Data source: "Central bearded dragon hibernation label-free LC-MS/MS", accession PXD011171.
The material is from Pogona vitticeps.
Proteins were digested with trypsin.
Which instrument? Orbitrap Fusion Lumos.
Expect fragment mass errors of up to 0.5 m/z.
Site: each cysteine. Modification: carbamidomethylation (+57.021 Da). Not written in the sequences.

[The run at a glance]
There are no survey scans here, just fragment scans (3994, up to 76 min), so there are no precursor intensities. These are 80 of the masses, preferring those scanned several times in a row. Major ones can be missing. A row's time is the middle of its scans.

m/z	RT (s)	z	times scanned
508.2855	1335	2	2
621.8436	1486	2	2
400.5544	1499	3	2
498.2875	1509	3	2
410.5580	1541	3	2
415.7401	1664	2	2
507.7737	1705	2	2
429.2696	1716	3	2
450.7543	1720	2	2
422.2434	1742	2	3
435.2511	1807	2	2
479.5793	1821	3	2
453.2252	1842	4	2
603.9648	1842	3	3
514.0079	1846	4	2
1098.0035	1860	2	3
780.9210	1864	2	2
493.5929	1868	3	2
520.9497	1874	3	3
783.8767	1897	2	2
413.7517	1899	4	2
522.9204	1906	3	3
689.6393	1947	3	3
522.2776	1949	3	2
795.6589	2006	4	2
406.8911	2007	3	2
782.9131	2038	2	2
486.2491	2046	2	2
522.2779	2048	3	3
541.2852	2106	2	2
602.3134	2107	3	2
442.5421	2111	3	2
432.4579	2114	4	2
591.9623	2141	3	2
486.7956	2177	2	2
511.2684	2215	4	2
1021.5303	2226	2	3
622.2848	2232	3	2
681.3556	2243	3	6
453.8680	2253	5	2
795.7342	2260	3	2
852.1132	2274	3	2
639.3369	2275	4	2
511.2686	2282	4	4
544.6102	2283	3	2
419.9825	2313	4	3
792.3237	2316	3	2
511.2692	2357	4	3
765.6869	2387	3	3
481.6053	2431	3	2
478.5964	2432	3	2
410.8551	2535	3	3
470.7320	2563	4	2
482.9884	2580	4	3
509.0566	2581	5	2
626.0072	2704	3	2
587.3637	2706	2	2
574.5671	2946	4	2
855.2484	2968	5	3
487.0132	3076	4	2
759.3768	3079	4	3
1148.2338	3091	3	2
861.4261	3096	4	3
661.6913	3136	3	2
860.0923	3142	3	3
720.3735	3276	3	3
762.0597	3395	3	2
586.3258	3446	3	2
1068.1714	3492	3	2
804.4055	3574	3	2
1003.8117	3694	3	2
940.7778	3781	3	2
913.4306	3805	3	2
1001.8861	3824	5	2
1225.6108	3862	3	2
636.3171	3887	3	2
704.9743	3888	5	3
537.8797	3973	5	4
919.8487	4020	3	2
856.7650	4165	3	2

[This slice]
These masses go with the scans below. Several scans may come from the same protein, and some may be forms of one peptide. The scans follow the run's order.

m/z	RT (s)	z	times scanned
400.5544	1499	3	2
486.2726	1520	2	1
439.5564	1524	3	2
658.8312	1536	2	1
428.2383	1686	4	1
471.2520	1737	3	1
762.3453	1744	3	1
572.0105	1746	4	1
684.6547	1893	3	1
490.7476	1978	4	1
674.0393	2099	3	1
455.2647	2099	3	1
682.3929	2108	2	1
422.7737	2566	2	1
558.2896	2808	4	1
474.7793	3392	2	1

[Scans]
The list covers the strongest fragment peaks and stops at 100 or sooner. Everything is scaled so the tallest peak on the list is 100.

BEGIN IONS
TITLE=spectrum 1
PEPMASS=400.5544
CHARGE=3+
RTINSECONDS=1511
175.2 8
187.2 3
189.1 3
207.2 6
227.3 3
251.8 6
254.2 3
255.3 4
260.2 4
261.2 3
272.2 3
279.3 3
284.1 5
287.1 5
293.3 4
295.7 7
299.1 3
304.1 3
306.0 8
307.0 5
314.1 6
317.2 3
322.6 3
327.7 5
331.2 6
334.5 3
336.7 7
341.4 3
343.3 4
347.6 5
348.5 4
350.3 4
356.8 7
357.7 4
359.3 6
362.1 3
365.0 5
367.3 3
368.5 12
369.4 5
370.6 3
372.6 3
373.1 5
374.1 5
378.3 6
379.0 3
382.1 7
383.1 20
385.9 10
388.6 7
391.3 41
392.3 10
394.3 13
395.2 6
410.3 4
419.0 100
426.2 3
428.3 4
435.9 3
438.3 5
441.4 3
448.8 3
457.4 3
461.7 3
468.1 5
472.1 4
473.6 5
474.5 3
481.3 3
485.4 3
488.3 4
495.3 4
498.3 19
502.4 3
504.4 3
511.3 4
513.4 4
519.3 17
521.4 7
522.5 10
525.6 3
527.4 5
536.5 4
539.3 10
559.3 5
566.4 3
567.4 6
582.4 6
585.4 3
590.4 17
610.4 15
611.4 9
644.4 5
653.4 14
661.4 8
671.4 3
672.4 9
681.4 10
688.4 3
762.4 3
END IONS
Candidate: RPPSTAAKSER
Chance of being right: 99%
Protein: Microtubule-associated protein (LOC110082048, A0ABM5GRP7)
Peaks accounted for: 175.2 [y1]; 391.3 [y3]; 519.3 [y4]; 590.4 [y5]; 661.4 [y6]; 762.4 [y7]; 522.5 [y10(2+)]; 254.2 [b2]; 438.3 [b4]; 539.3 [b5]; 610.4 [b6]; 306.0 [b6(2+)]; 681.4 [b7]; 392.3 [y3 M+1]

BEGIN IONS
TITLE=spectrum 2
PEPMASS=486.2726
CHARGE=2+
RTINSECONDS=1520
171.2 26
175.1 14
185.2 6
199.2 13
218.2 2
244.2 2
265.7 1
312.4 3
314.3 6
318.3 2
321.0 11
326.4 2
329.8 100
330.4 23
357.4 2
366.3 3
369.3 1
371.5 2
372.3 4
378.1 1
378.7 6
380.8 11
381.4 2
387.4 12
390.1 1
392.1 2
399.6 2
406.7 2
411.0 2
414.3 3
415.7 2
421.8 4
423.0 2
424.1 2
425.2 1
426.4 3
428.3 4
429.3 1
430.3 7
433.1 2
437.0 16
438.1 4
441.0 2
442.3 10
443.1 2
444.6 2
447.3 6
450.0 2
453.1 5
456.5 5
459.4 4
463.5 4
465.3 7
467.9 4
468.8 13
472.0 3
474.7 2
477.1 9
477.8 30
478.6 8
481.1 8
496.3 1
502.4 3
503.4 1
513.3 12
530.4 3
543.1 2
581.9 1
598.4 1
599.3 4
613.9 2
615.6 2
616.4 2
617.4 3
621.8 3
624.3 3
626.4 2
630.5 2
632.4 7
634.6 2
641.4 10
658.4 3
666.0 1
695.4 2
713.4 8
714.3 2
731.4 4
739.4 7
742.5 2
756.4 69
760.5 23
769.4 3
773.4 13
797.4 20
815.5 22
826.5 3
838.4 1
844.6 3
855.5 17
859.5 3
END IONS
Candidate: VVDQAQRR
Chance of being right: 99%
Protein: Actin-related protein 3 (ACTR3, A0A6J0SG13)
Peaks accounted for: 175.1 [y1]; 459.4 [y3]; 530.4 [y4]; 658.4 [y5]; 329.8 [y5(2+)]; 773.4 [y6]; 387.4 [y6(2+)]; 437.0 [y7(2+)]; 199.2 [b2]; 442.3 [b4]; 513.3 [b5]; 641.4 [b6]; 797.4 [b7]; 756.4 [y6-17]; 855.5 [y7-17]; 624.3 [b6-17]; 171.2 [a2]; 414.3 [a4]; 769.4 [a7]

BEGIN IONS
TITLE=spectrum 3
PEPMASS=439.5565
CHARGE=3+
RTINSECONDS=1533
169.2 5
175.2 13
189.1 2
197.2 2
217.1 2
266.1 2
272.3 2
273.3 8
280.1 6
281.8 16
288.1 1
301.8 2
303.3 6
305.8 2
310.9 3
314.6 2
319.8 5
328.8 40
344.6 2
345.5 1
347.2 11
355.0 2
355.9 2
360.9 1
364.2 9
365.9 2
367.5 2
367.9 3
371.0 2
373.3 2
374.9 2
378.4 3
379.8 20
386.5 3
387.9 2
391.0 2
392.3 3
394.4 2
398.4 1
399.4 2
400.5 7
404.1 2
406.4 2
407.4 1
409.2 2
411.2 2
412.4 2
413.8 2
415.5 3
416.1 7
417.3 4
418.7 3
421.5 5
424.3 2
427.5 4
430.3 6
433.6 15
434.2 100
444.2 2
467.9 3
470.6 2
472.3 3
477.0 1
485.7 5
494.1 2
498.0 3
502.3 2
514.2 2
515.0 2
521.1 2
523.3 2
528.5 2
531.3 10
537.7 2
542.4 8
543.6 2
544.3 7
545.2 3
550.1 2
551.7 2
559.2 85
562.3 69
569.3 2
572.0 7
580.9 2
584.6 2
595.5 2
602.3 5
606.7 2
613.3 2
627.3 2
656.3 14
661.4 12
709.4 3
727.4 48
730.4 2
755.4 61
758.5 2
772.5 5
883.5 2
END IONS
Candidate: SERGEPVKSGDR
Chance of being right: 99%
Protein: Microtubule-associated protein (LOC110082048, A0ABM5GRP7)
Peaks accounted for: 175.2 [y1]; 347.2 [y3]; 434.2 [y4]; 562.3 [y5]; 281.8 [y5(2+)]; 661.4 [y6]; 758.5 [y7]; 379.8 [y7(2+)]; 217.1 [b2]; 430.3 [b4]; 559.2 [b5]; 656.3 [b6]; 328.8 [b6(2+)]; 755.4 [b7]; 883.5 [b8]; 485.7 [b9(2+)]; 544.3 [y5-18]; 531.3 [a5]

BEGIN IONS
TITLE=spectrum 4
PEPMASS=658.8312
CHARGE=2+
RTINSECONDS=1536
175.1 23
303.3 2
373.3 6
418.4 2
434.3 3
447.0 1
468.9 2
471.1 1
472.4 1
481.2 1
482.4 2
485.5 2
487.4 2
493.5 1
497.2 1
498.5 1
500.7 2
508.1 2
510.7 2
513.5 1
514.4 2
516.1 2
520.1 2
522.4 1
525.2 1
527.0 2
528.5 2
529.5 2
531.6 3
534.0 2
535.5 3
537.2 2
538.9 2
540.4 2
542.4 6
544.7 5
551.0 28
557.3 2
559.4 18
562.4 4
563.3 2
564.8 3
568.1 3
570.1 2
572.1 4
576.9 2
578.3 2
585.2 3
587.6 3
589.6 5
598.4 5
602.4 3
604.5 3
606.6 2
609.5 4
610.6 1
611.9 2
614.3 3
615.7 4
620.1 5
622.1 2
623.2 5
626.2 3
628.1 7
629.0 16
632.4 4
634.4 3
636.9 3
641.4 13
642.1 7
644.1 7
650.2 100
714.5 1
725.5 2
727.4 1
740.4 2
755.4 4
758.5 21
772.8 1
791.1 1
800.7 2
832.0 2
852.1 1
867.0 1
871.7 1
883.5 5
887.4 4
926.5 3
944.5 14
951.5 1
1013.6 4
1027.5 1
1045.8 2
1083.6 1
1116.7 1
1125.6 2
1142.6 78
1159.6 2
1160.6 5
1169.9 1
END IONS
The same neutral mass as scan 3, in a different charge state and at about the same time. Shared peaks include scan 3's b5, b7, b8, y1, y4, y5 and y7.
Candidate: SERGEPVKSGDR
Chance of being right: 99%
Protein: Microtubule-associated protein (LOC110082048, A0ABM5GRP7)
Peaks accounted for: 175.1 [y1]; 434.3 [y4]; 562.4 [y5]; 758.5 [y7]; 944.5 [y9]; 551.0 [y10(2+)]; 373.3 [b3]; 559.4 [b5]; 755.4 [b7]; 883.5 [b8]; 1142.6 [b11]; 926.5 [y9-18]; 1125.6 [b11-17]; 650.2 [prec-18(2+)]; 563.3 [y5 M+1]

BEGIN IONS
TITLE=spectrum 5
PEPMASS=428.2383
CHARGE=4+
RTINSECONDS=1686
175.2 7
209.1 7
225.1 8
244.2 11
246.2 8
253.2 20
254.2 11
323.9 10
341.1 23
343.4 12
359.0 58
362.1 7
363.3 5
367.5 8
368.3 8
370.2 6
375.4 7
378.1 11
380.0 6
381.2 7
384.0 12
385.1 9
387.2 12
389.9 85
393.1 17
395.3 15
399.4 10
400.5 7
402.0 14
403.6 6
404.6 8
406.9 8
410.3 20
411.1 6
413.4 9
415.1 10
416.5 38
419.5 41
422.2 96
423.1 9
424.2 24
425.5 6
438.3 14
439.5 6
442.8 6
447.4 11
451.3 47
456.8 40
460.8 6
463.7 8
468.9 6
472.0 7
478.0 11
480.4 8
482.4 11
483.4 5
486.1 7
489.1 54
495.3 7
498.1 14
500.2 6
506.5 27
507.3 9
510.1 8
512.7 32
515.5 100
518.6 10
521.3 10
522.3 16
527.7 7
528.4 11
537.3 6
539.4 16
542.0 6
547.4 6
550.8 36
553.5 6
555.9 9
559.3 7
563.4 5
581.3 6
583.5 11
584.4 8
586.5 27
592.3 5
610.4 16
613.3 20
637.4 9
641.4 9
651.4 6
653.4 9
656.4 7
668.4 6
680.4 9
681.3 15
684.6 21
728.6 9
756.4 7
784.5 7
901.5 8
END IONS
Relative to scan 1, the neutral mass is about 510.28 Da heavier. Shared peaks include that scan's b4, b5, b6 and b7. Moved by the same mass: scan 1's y3 to 901.5 (y8 here).
Candidate: RPPSTAAKSERGEPVK
Chance of being right: 99%
Protein: Microtubule-associated protein (LOC110082048, A0ABM5GRP7)
Peaks accounted for: 246.2 [y2]; 901.5 [y8]; 451.3 [y8(2+)]; 515.5 [y9(2+)]; 550.8 [y10(2+)]; 586.5 [y11(2+)]; 680.4 [y13(2+)]; 438.3 [b4]; 539.4 [b5]; 610.4 [b6]; 681.3 [b7]; 684.6 [b13(2+)]; 456.8 [b13(3+)]; 489.1 [b14(3+)]; 521.3 [b5-18]; 592.3 [b6-18]; 343.4 [y3 or y6(2+)]; 522.3 [b5-17 or b15(3+)]

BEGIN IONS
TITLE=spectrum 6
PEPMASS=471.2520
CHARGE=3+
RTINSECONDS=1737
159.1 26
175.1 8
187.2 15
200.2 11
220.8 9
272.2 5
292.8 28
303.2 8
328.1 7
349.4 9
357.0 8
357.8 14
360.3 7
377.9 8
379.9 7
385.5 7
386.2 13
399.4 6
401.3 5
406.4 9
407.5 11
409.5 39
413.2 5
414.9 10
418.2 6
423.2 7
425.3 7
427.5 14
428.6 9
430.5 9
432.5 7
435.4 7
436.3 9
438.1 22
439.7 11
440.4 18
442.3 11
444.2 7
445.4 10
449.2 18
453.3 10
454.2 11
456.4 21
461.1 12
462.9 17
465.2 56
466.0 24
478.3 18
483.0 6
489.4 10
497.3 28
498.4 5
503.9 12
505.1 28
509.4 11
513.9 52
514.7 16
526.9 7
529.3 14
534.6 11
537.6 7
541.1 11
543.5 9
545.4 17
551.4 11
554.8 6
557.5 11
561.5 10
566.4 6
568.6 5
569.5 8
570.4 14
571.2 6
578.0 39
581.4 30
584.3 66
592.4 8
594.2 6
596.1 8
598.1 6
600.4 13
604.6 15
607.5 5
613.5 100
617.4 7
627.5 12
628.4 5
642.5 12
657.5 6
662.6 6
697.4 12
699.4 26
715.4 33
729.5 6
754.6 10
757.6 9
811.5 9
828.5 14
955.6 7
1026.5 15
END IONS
Candidate: SVAKAGSGGLSGHQR
Chance of being right: 99%
Protein: Spastin (SPAST, A0ABM5FTW2)
Peaks accounted for: 175.1 [y1]; 303.2 [y2]; 497.3 [y4]; 584.3 [y5]; 697.4 [y6]; 377.9 [y7(2+)]; 811.5 [y8]; 955.6 [y10]; 1026.5 [y11]; 513.9 [y11(2+)]; 578.0 [y12(2+)]; 613.5 [y13(2+)]; 409.5 [y13(3+)]; 187.2 [b2]; 715.4 [b9]; 828.5 [b10]; 414.9 [b10(2+)]; 566.4 [y5-18]; 159.1 [a2]; 349.4 [y6(2+) or b9-18(2+)]; 465.2 [prec-18(3+)]; 498.4 [y4 M+1]

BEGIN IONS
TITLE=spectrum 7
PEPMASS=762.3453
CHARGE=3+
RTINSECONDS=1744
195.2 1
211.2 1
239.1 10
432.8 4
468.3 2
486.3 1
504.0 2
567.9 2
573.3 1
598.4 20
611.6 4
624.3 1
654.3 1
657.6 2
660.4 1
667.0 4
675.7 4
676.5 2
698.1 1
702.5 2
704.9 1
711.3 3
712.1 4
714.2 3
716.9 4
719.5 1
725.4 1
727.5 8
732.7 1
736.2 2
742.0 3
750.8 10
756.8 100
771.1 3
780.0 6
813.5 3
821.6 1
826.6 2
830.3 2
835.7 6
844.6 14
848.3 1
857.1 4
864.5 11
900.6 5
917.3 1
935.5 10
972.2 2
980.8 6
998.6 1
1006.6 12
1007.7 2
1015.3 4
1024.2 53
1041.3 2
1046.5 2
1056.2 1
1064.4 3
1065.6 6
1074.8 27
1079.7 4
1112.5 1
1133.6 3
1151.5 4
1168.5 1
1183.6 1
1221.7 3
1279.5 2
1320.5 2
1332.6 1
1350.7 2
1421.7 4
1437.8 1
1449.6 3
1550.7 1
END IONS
Candidate: HTSCSSTSSESKAAHEPSAAPR
Chance of being right: 99%
Protein: Stromal interaction molecule 2 isoform X1 (STIM2, A0A6J0SM42)
Peaks accounted for: 598.4 [y6]; 727.5 [y7]; 864.5 [y8]; 432.8 [y8(2+)]; 935.5 [y9]; 1006.6 [y10]; 504.0 [y10(2+)]; 1221.7 [y12]; 611.6 [y12(2+)]; 1437.8 [y14]; 813.5 [y16(2+)]; 857.1 [y17(2+)]; 900.6 [y18(2+)]; 980.8 [y19(2+)]; 1024.2 [y20(2+)]; 1074.8 [y21(2+)]; 716.9 [y21(3+)]; 239.1 [b2]; 1064.4 [b10]; 1151.5 [b11]; 1279.5 [b12]; 1421.7 [b14]; 780.0 [b15(2+)]; 844.6 [b16(2+)]; 1065.6 [y21-18(2+)]; 1046.5 [b10-18]; 1133.6 [b11-18]; 702.5 [b14-18(2+)]; 756.8 [prec-18(3+)]; 1007.7 [y10 M+1]

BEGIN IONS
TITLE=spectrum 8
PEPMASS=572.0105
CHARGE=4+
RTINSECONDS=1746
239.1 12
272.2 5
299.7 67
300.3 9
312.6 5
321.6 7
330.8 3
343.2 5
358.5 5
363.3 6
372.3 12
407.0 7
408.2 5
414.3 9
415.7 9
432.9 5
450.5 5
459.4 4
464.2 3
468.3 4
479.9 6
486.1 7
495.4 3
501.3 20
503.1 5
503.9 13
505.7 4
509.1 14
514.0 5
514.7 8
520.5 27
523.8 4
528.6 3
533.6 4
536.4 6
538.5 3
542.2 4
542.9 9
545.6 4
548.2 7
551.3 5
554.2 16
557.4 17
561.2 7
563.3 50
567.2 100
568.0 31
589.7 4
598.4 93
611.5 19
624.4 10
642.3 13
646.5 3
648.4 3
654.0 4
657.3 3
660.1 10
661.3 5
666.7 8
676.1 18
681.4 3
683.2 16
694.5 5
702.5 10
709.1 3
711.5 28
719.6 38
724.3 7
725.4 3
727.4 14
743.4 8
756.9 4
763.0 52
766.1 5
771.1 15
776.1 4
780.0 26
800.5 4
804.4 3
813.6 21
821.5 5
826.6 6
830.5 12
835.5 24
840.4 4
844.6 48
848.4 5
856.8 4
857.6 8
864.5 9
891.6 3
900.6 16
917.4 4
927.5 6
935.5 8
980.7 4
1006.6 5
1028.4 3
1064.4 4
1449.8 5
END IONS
Same neutral mass as scan 7, in a different charge state and at about the same time. The peaks in common include scan 7's y7, y8, y10, y10(2+), y12(2+), y16(2+), y18(2+) and y19(2+).
Candidate: HTSCSSTSSESKAAHEPSAAPR
Chance of being right: 99%
Protein: Stromal interaction molecule 2 isoform X1 (STIM2, A0A6J0SM42)
Peaks accounted for: 272.2 [y2]; 343.2 [y3]; 414.3 [y4]; 501.3 [y5]; 598.4 [y6]; 299.7 [y6(2+)]; 727.4 [y7]; 864.5 [y8]; 1006.6 [y10]; 503.9 [y10(2+)]; 611.5 [y12(2+)]; 719.6 [y14(2+)]; 763.0 [y15(2+)]; 509.1 [y15(3+)]; 813.6 [y16(2+)]; 542.9 [y16(3+)]; 900.6 [y18(2+)]; 980.7 [y19(2+)]; 683.2 [y20(3+)]; 239.1 [b2]; 486.1 [b4]; 660.1 [b6]; 848.4 [b8]; 1064.4 [b10]; 711.5 [b14(2+)]; 780.0 [b15(2+)]; 520.5 [b15(3+)]; 844.6 [b16(2+)]; 563.3 [b16(3+)]; 642.3 [b6-18]; 743.4 [b7-18]; 702.5 [b14-18(2+)]; 771.1 [b15-18(2+)]; 835.5 [b16-18(2+)]; 676.1 [y13(2+) or b13(2+)]; 935.5 [y9 or b9]

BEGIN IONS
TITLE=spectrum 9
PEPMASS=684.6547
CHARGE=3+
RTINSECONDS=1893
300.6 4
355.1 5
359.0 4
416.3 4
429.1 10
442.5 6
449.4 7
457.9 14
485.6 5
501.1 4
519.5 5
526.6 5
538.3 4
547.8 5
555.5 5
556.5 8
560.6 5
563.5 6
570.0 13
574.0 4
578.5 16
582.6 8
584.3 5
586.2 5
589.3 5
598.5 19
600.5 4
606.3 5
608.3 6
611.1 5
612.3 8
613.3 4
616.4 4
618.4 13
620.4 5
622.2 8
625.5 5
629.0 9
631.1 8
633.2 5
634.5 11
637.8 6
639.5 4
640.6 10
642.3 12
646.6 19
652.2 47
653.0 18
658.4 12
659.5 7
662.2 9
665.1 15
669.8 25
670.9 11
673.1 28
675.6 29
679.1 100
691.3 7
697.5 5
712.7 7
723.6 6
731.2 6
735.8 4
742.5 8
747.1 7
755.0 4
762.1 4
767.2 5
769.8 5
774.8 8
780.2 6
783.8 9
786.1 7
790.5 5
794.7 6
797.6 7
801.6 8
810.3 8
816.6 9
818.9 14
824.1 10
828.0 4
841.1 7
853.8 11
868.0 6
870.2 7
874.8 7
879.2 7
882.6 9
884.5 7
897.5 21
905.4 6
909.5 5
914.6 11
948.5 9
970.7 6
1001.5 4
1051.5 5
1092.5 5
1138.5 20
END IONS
Candidate: SGDRSGYSSPGSPGTPGSRSR
Chance of being right: 99%
Protein: Microtubule-associated protein (LOC110082048, A0ABM5GRP7)
Peaks accounted for: 914.6 [y9]; 457.9 [y9(2+)]; 1001.5 [y10]; 578.5 [y12(2+)]; 818.9 [y17(2+)]; 598.5 [y18(3+)]; 416.3 [b4]; 1051.5 [b11]; 1138.5 [b12]; 570.0 [b12(2+)]; 618.4 [b13(2+)]; 774.8 [b17(2+)]; 642.3 [y6-17]; 679.1 [prec-18(3+)]

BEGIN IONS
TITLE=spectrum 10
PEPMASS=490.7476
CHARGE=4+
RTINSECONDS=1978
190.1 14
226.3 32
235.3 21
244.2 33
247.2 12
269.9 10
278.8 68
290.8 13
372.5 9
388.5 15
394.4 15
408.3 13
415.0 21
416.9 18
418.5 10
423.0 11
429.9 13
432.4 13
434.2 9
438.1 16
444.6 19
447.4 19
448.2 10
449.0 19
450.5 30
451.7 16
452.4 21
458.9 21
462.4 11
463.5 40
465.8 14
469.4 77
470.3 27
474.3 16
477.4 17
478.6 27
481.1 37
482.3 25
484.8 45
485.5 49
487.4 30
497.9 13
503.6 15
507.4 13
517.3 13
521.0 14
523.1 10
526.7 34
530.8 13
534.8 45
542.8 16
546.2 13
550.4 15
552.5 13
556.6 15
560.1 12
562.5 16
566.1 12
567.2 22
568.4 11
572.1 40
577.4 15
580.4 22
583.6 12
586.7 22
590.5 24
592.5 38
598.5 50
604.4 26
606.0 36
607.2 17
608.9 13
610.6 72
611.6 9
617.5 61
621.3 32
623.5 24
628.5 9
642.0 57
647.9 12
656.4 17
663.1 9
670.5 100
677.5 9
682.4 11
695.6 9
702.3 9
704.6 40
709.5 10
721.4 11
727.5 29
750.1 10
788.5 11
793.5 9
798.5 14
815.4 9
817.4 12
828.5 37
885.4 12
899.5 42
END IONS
Candidate: MDSKDKNEIATEEPKPK
Chance of being right: 99%
Protein: Microtubule-associated protein (LOC110082048, A0ABM5GRP7)
Peaks accounted for: 244.2 [y2]; 469.4 [y4]; 598.5 [y5]; 727.5 [y6]; 828.5 [y7]; 899.5 [y8]; 450.5 [y8(2+)]; 628.5 [y11(2+)]; 750.1 [y13(2+)]; 610.6 [y16(3+)]; 247.2 [b2]; 617.5 [b11(2+)]; 580.4 [y5-18]; 709.5 [y6-18]; 470.3 [y4 M+1]

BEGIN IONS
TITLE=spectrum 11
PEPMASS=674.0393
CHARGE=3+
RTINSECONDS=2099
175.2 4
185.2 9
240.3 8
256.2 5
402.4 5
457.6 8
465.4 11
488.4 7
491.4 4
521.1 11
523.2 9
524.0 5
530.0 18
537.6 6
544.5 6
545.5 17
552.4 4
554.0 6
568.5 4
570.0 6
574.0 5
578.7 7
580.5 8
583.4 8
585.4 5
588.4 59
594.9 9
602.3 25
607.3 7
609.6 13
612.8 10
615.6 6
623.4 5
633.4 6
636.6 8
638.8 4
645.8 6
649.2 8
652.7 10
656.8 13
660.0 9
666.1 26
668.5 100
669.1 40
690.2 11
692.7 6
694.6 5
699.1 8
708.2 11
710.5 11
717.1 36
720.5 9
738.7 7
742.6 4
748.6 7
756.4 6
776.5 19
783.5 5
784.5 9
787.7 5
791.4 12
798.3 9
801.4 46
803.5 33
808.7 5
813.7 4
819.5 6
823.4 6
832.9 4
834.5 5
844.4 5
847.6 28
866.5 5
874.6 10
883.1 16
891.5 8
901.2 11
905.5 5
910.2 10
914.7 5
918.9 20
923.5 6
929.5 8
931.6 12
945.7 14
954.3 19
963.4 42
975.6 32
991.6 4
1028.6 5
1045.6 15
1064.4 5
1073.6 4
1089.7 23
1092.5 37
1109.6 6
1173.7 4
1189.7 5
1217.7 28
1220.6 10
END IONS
Candidate: IAAPRAPVAQNQKSPASASR
Chance of being right: 99%
Protein: Microtubule-associated protein (LOC110082048, A0ABM5GRP7)
Peaks accounted for: 175.2 [y1]; 588.4 [y6]; 803.5 [y8]; 931.6 [y9]; 1045.6 [y10]; 523.2 [y10(2+)]; 1173.7 [y11]; 834.5 [y16(2+)]; 883.1 [y17(2+)]; 918.9 [y18(2+)]; 612.8 [y18(3+)]; 954.3 [y19(2+)]; 636.6 [y19(3+)]; 185.2 [b2]; 256.2 [b3]; 580.5 [b6]; 776.5 [b8]; 847.6 [b9]; 975.6 [b10]; 488.4 [b10(2+)]; 1089.7 [b11]; 545.5 [b11(2+)]; 1217.7 [b12]; 609.6 [b12(2+)]; 717.1 [b14(2+)]; 801.4 [b16(2+)]; 923.5 [b19(2+)]; 1028.6 [y10-17]; 552.4 [a6]; 819.5 [a9]

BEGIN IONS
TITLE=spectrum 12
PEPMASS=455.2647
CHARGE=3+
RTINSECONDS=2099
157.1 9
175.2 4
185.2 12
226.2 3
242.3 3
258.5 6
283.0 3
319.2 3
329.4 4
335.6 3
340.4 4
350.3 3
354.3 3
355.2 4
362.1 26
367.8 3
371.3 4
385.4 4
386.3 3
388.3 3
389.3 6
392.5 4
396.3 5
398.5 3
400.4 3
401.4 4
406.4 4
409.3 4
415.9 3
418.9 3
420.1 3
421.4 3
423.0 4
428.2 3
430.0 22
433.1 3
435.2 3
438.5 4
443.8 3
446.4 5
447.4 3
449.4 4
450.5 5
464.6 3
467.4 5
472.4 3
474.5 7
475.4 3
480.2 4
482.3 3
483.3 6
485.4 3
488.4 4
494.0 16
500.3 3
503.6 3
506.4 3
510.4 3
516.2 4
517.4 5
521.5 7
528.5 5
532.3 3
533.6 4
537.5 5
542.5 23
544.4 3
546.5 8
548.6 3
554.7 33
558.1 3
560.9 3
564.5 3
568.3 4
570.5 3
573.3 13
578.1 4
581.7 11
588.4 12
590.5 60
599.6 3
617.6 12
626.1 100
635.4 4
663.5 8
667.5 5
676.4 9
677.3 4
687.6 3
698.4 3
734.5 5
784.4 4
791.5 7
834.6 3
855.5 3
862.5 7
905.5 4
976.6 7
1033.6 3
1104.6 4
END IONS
Relative to scan 11, the neutral mass is about 656.32 Da lighter. Shared peaks include scan 11's b2. Shifted by that mass, divided by the ion's charge: that scan's y10 to 389.3 (y3 here), y11 to 517.4 (y4 here), y17(2+) to 554.7 (y10(2+) here), y18(2+) to 590.5 (y11(2+) here), y19(2+) to 626.1 (y12(2+) here).
Candidate: IAAPRAPVAQNQK
Chance of being right: 99%
Protein: Microtubule-associated protein (LOC110082048, A0ABM5GRP7)
Peaks accounted for: 389.3 [y3]; 517.4 [y4]; 588.4 [y5]; 687.6 [y6]; 784.4 [y7]; 855.5 [y8]; 554.7 [y10(2+)]; 590.5 [y11(2+)]; 626.1 [y12(2+)]; 185.2 [b2]; 617.6 [y12-17(2+)]; 157.1 [a2]

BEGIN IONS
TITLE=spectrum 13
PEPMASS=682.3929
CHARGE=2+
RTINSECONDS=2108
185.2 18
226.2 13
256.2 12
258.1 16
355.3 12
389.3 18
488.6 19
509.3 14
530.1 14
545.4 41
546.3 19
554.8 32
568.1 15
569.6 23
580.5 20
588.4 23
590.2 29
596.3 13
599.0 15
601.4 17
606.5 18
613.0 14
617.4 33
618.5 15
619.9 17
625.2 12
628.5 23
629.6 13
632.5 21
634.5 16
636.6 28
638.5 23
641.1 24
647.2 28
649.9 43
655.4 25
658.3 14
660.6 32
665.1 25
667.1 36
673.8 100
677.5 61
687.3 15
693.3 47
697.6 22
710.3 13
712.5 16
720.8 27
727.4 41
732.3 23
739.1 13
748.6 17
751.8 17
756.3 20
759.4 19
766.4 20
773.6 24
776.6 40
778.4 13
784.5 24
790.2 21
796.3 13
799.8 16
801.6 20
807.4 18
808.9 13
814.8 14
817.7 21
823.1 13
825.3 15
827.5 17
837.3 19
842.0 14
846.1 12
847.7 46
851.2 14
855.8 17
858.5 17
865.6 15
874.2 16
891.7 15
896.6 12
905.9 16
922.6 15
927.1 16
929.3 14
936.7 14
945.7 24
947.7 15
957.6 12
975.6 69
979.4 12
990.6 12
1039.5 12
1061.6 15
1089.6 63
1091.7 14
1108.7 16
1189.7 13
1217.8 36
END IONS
Same neutral mass as scan 12, in a different charge state and at about the same time. Recurring here: that scan's b2, y3, y5, y6, y7, y8 and y10(2+).
Candidate: IAAPRAPVAQNQK
Chance of being right: 99%
Protein: Microtubule-associated protein (LOC110082048, A0ABM5GRP7)
Peaks accounted for: 389.3 [y3]; 588.4 [y5]; 687.3 [y6]; 784.5 [y7]; 855.8 [y8]; 1108.7 [y10]; 554.8 [y10(2+)]; 185.2 [b2]; 256.2 [b3]; 509.3 [b5]; 580.5 [b6]; 677.5 [b7]; 776.6 [b8]; 847.7 [b9]; 975.6 [b10]; 1089.6 [b11]; 545.4 [b11(2+)]; 1217.8 [b12]; 957.6 [b10-18]; 673.8 [prec-18(2+)]

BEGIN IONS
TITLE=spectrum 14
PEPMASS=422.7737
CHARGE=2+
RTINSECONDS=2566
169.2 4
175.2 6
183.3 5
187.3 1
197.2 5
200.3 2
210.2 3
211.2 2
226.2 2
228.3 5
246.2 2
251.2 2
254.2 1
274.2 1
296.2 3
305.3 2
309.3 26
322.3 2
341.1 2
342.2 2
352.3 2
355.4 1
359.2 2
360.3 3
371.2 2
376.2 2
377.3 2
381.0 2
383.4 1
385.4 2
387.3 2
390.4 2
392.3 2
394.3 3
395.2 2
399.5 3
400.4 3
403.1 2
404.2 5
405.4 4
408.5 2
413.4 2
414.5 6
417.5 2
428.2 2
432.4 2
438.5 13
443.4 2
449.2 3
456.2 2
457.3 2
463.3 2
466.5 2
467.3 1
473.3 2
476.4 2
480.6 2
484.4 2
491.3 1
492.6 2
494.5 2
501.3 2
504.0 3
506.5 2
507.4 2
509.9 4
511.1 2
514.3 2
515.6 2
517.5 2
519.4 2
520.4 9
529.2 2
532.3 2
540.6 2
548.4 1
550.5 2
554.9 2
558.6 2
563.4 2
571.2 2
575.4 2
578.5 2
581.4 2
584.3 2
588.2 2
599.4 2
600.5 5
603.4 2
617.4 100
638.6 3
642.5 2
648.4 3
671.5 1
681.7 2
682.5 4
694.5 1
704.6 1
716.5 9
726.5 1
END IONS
Candidate: KVPVVFR
Chance of being right: 98%
Protein: S-formylglutathione hydrolase (ESD, A0A6J0TC16)
Peaks accounted for: 175.2 [y1]; 322.3 [y2]; 520.4 [y4]; 617.4 [y5]; 309.3 [y5(2+)]; 716.5 [y6]; 228.3 [b2]; 210.2 [b2-18]

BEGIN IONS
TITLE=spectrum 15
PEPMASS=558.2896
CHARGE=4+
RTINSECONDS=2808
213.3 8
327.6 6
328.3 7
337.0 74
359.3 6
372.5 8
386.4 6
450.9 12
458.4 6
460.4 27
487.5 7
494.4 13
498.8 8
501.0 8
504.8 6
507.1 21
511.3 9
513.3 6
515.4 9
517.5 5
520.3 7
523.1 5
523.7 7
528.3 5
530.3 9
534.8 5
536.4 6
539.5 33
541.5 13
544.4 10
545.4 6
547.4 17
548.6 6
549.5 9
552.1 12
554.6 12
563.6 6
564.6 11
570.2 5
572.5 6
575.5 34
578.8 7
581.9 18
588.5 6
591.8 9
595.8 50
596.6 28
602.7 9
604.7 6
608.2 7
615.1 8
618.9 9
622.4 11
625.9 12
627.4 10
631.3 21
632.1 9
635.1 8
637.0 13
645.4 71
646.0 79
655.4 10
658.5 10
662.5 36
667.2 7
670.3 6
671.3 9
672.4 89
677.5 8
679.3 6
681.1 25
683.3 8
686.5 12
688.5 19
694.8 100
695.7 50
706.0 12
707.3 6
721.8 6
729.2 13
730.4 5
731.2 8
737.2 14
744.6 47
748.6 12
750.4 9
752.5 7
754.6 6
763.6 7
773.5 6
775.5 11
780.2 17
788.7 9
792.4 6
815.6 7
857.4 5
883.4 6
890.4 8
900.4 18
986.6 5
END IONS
Candidate: AGFHQAAAEHGLVVVAPDTSPR
Chance of being right: 99%
Protein: S-formylglutathione hydrolase (ESD, A0A6J0TC16)
Peaks accounted for: 359.3 [y3]; 460.4 [y4]; 575.5 [y5]; 672.4 [y6]; 337.0 [y6(2+)]; 372.5 [y7(2+)]; 541.5 [b5]; 683.3 [b7]; 754.6 [b8]; 883.4 [b9]; 539.5 [b11(2+)]; 595.8 [b12(2+)]; 645.4 [b13(2+)]; 694.8 [b14(2+)]; 744.6 [b15(2+)]; 780.2 [b16(2+)]; 655.4 [y6-17 or a7]

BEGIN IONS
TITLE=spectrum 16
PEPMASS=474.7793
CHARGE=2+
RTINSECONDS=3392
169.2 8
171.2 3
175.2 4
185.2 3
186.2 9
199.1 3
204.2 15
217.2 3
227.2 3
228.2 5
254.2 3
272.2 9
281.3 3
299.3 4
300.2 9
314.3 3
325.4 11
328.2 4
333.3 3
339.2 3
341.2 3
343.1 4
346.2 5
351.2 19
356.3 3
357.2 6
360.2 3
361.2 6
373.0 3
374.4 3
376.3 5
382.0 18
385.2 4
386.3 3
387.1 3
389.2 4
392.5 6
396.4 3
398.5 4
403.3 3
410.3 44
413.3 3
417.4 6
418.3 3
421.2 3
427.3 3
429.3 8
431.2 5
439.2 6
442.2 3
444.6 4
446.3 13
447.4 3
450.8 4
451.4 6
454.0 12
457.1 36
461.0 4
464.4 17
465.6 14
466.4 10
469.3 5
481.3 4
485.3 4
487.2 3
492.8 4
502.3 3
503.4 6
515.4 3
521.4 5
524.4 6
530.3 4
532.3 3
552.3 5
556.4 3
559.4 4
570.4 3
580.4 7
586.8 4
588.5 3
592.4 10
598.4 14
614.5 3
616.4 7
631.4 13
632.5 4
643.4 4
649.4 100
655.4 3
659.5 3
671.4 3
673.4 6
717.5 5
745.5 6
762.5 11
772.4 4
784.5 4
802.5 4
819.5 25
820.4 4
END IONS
Candidate: (+42.01)-SGLGKLFGK
Chance of being right: 99%
Protein: Charged multivesicular body protein 4a (CHMP4A, A0A6J0V3R0)
Peaks accounted for: 204.2 [y2]; 351.2 [y3]; 464.4 [y4]; 592.4 [y5]; 649.4 [y6]; 325.4 [y6(2+)]; 762.5 [y7]; 382.0 [y7(2+)]; 819.5 [y8]; 410.3 [y8(2+)]; 300.2 [b3]; 357.2 [b4]; 485.3 [b5]; 598.4 [b6]; 802.5 [b8]; 186.2 [y2-18]; 446.3 [y4-18]; 631.4 [y6-18]; 169.2 [b2-18]; 339.2 [b4-18]; 784.5 [b8-18]; 272.2 [a3]; 820.4 [y8 M+1]

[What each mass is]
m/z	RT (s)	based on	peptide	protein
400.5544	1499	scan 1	RPPSTAAKSER	Microtubule-associated protein (A0ABM5GRP7)
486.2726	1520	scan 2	VVDQAQRR	ACTR3
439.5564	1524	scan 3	SERGEPVKSGDR	Microtubule-associated protein (A0ABM5GRP7)
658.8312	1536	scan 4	SERGEPVKSGDR	Microtubule-associated protein (A0ABM5GRP7)
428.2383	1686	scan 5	RPPSTAAKSERGEPVK	Microtubule-associated protein (A0ABM5GRP7)
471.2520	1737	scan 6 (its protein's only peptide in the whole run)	SVAKAGSGGLSGHQR	SPAST (rests on one peptide)
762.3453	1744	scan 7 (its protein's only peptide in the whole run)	HTSCSSTSSESKAAHEPSAAPR	STIM2 (rests on one peptide)
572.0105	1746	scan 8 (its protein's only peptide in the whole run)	HTSCSSTSSESKAAHEPSAAPR	STIM2 (rests on one peptide)
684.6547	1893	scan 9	SGDRSGYSSPGSPGTPGSRSR	Microtubule-associated protein (A0ABM5GRP7)
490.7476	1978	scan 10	MDSKDKNEIATEEPKPK	Microtubule-associated protein (A0ABM5GRP7)
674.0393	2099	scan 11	IAAPRAPVAQNQKSPASASR	Microtubule-associated protein (A0ABM5GRP7)
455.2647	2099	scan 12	IAAPRAPVAQNQK	Microtubule-associated protein (A0ABM5GRP7)
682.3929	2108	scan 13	IAAPRAPVAQNQK	Microtubule-associated protein (A0ABM5GRP7)
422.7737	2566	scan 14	KVPVVFR	ESD
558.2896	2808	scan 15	AGFHQAAAEHGLVVVAPDTSPR	ESD
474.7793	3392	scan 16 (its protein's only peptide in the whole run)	(+42.01)-SGLGKLFGK	CHMP4A (rests on one peptide)

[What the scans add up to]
- Scans 1, 3, 4, 5, 9, 10, 11, 12 and 13: 7 peptides of Microtubule-associated protein (LOC110082048, A0ABM5GRP7). These scans cover residues 233-249, 325-344 and 367-403 of its 633 residues.
- Scans 14 and 15: 2 peptides of S-formylglutathione hydrolase (ESD, A0A6J0TC16). These scans cover residues 65-86 and 247-253 of its 282 residues.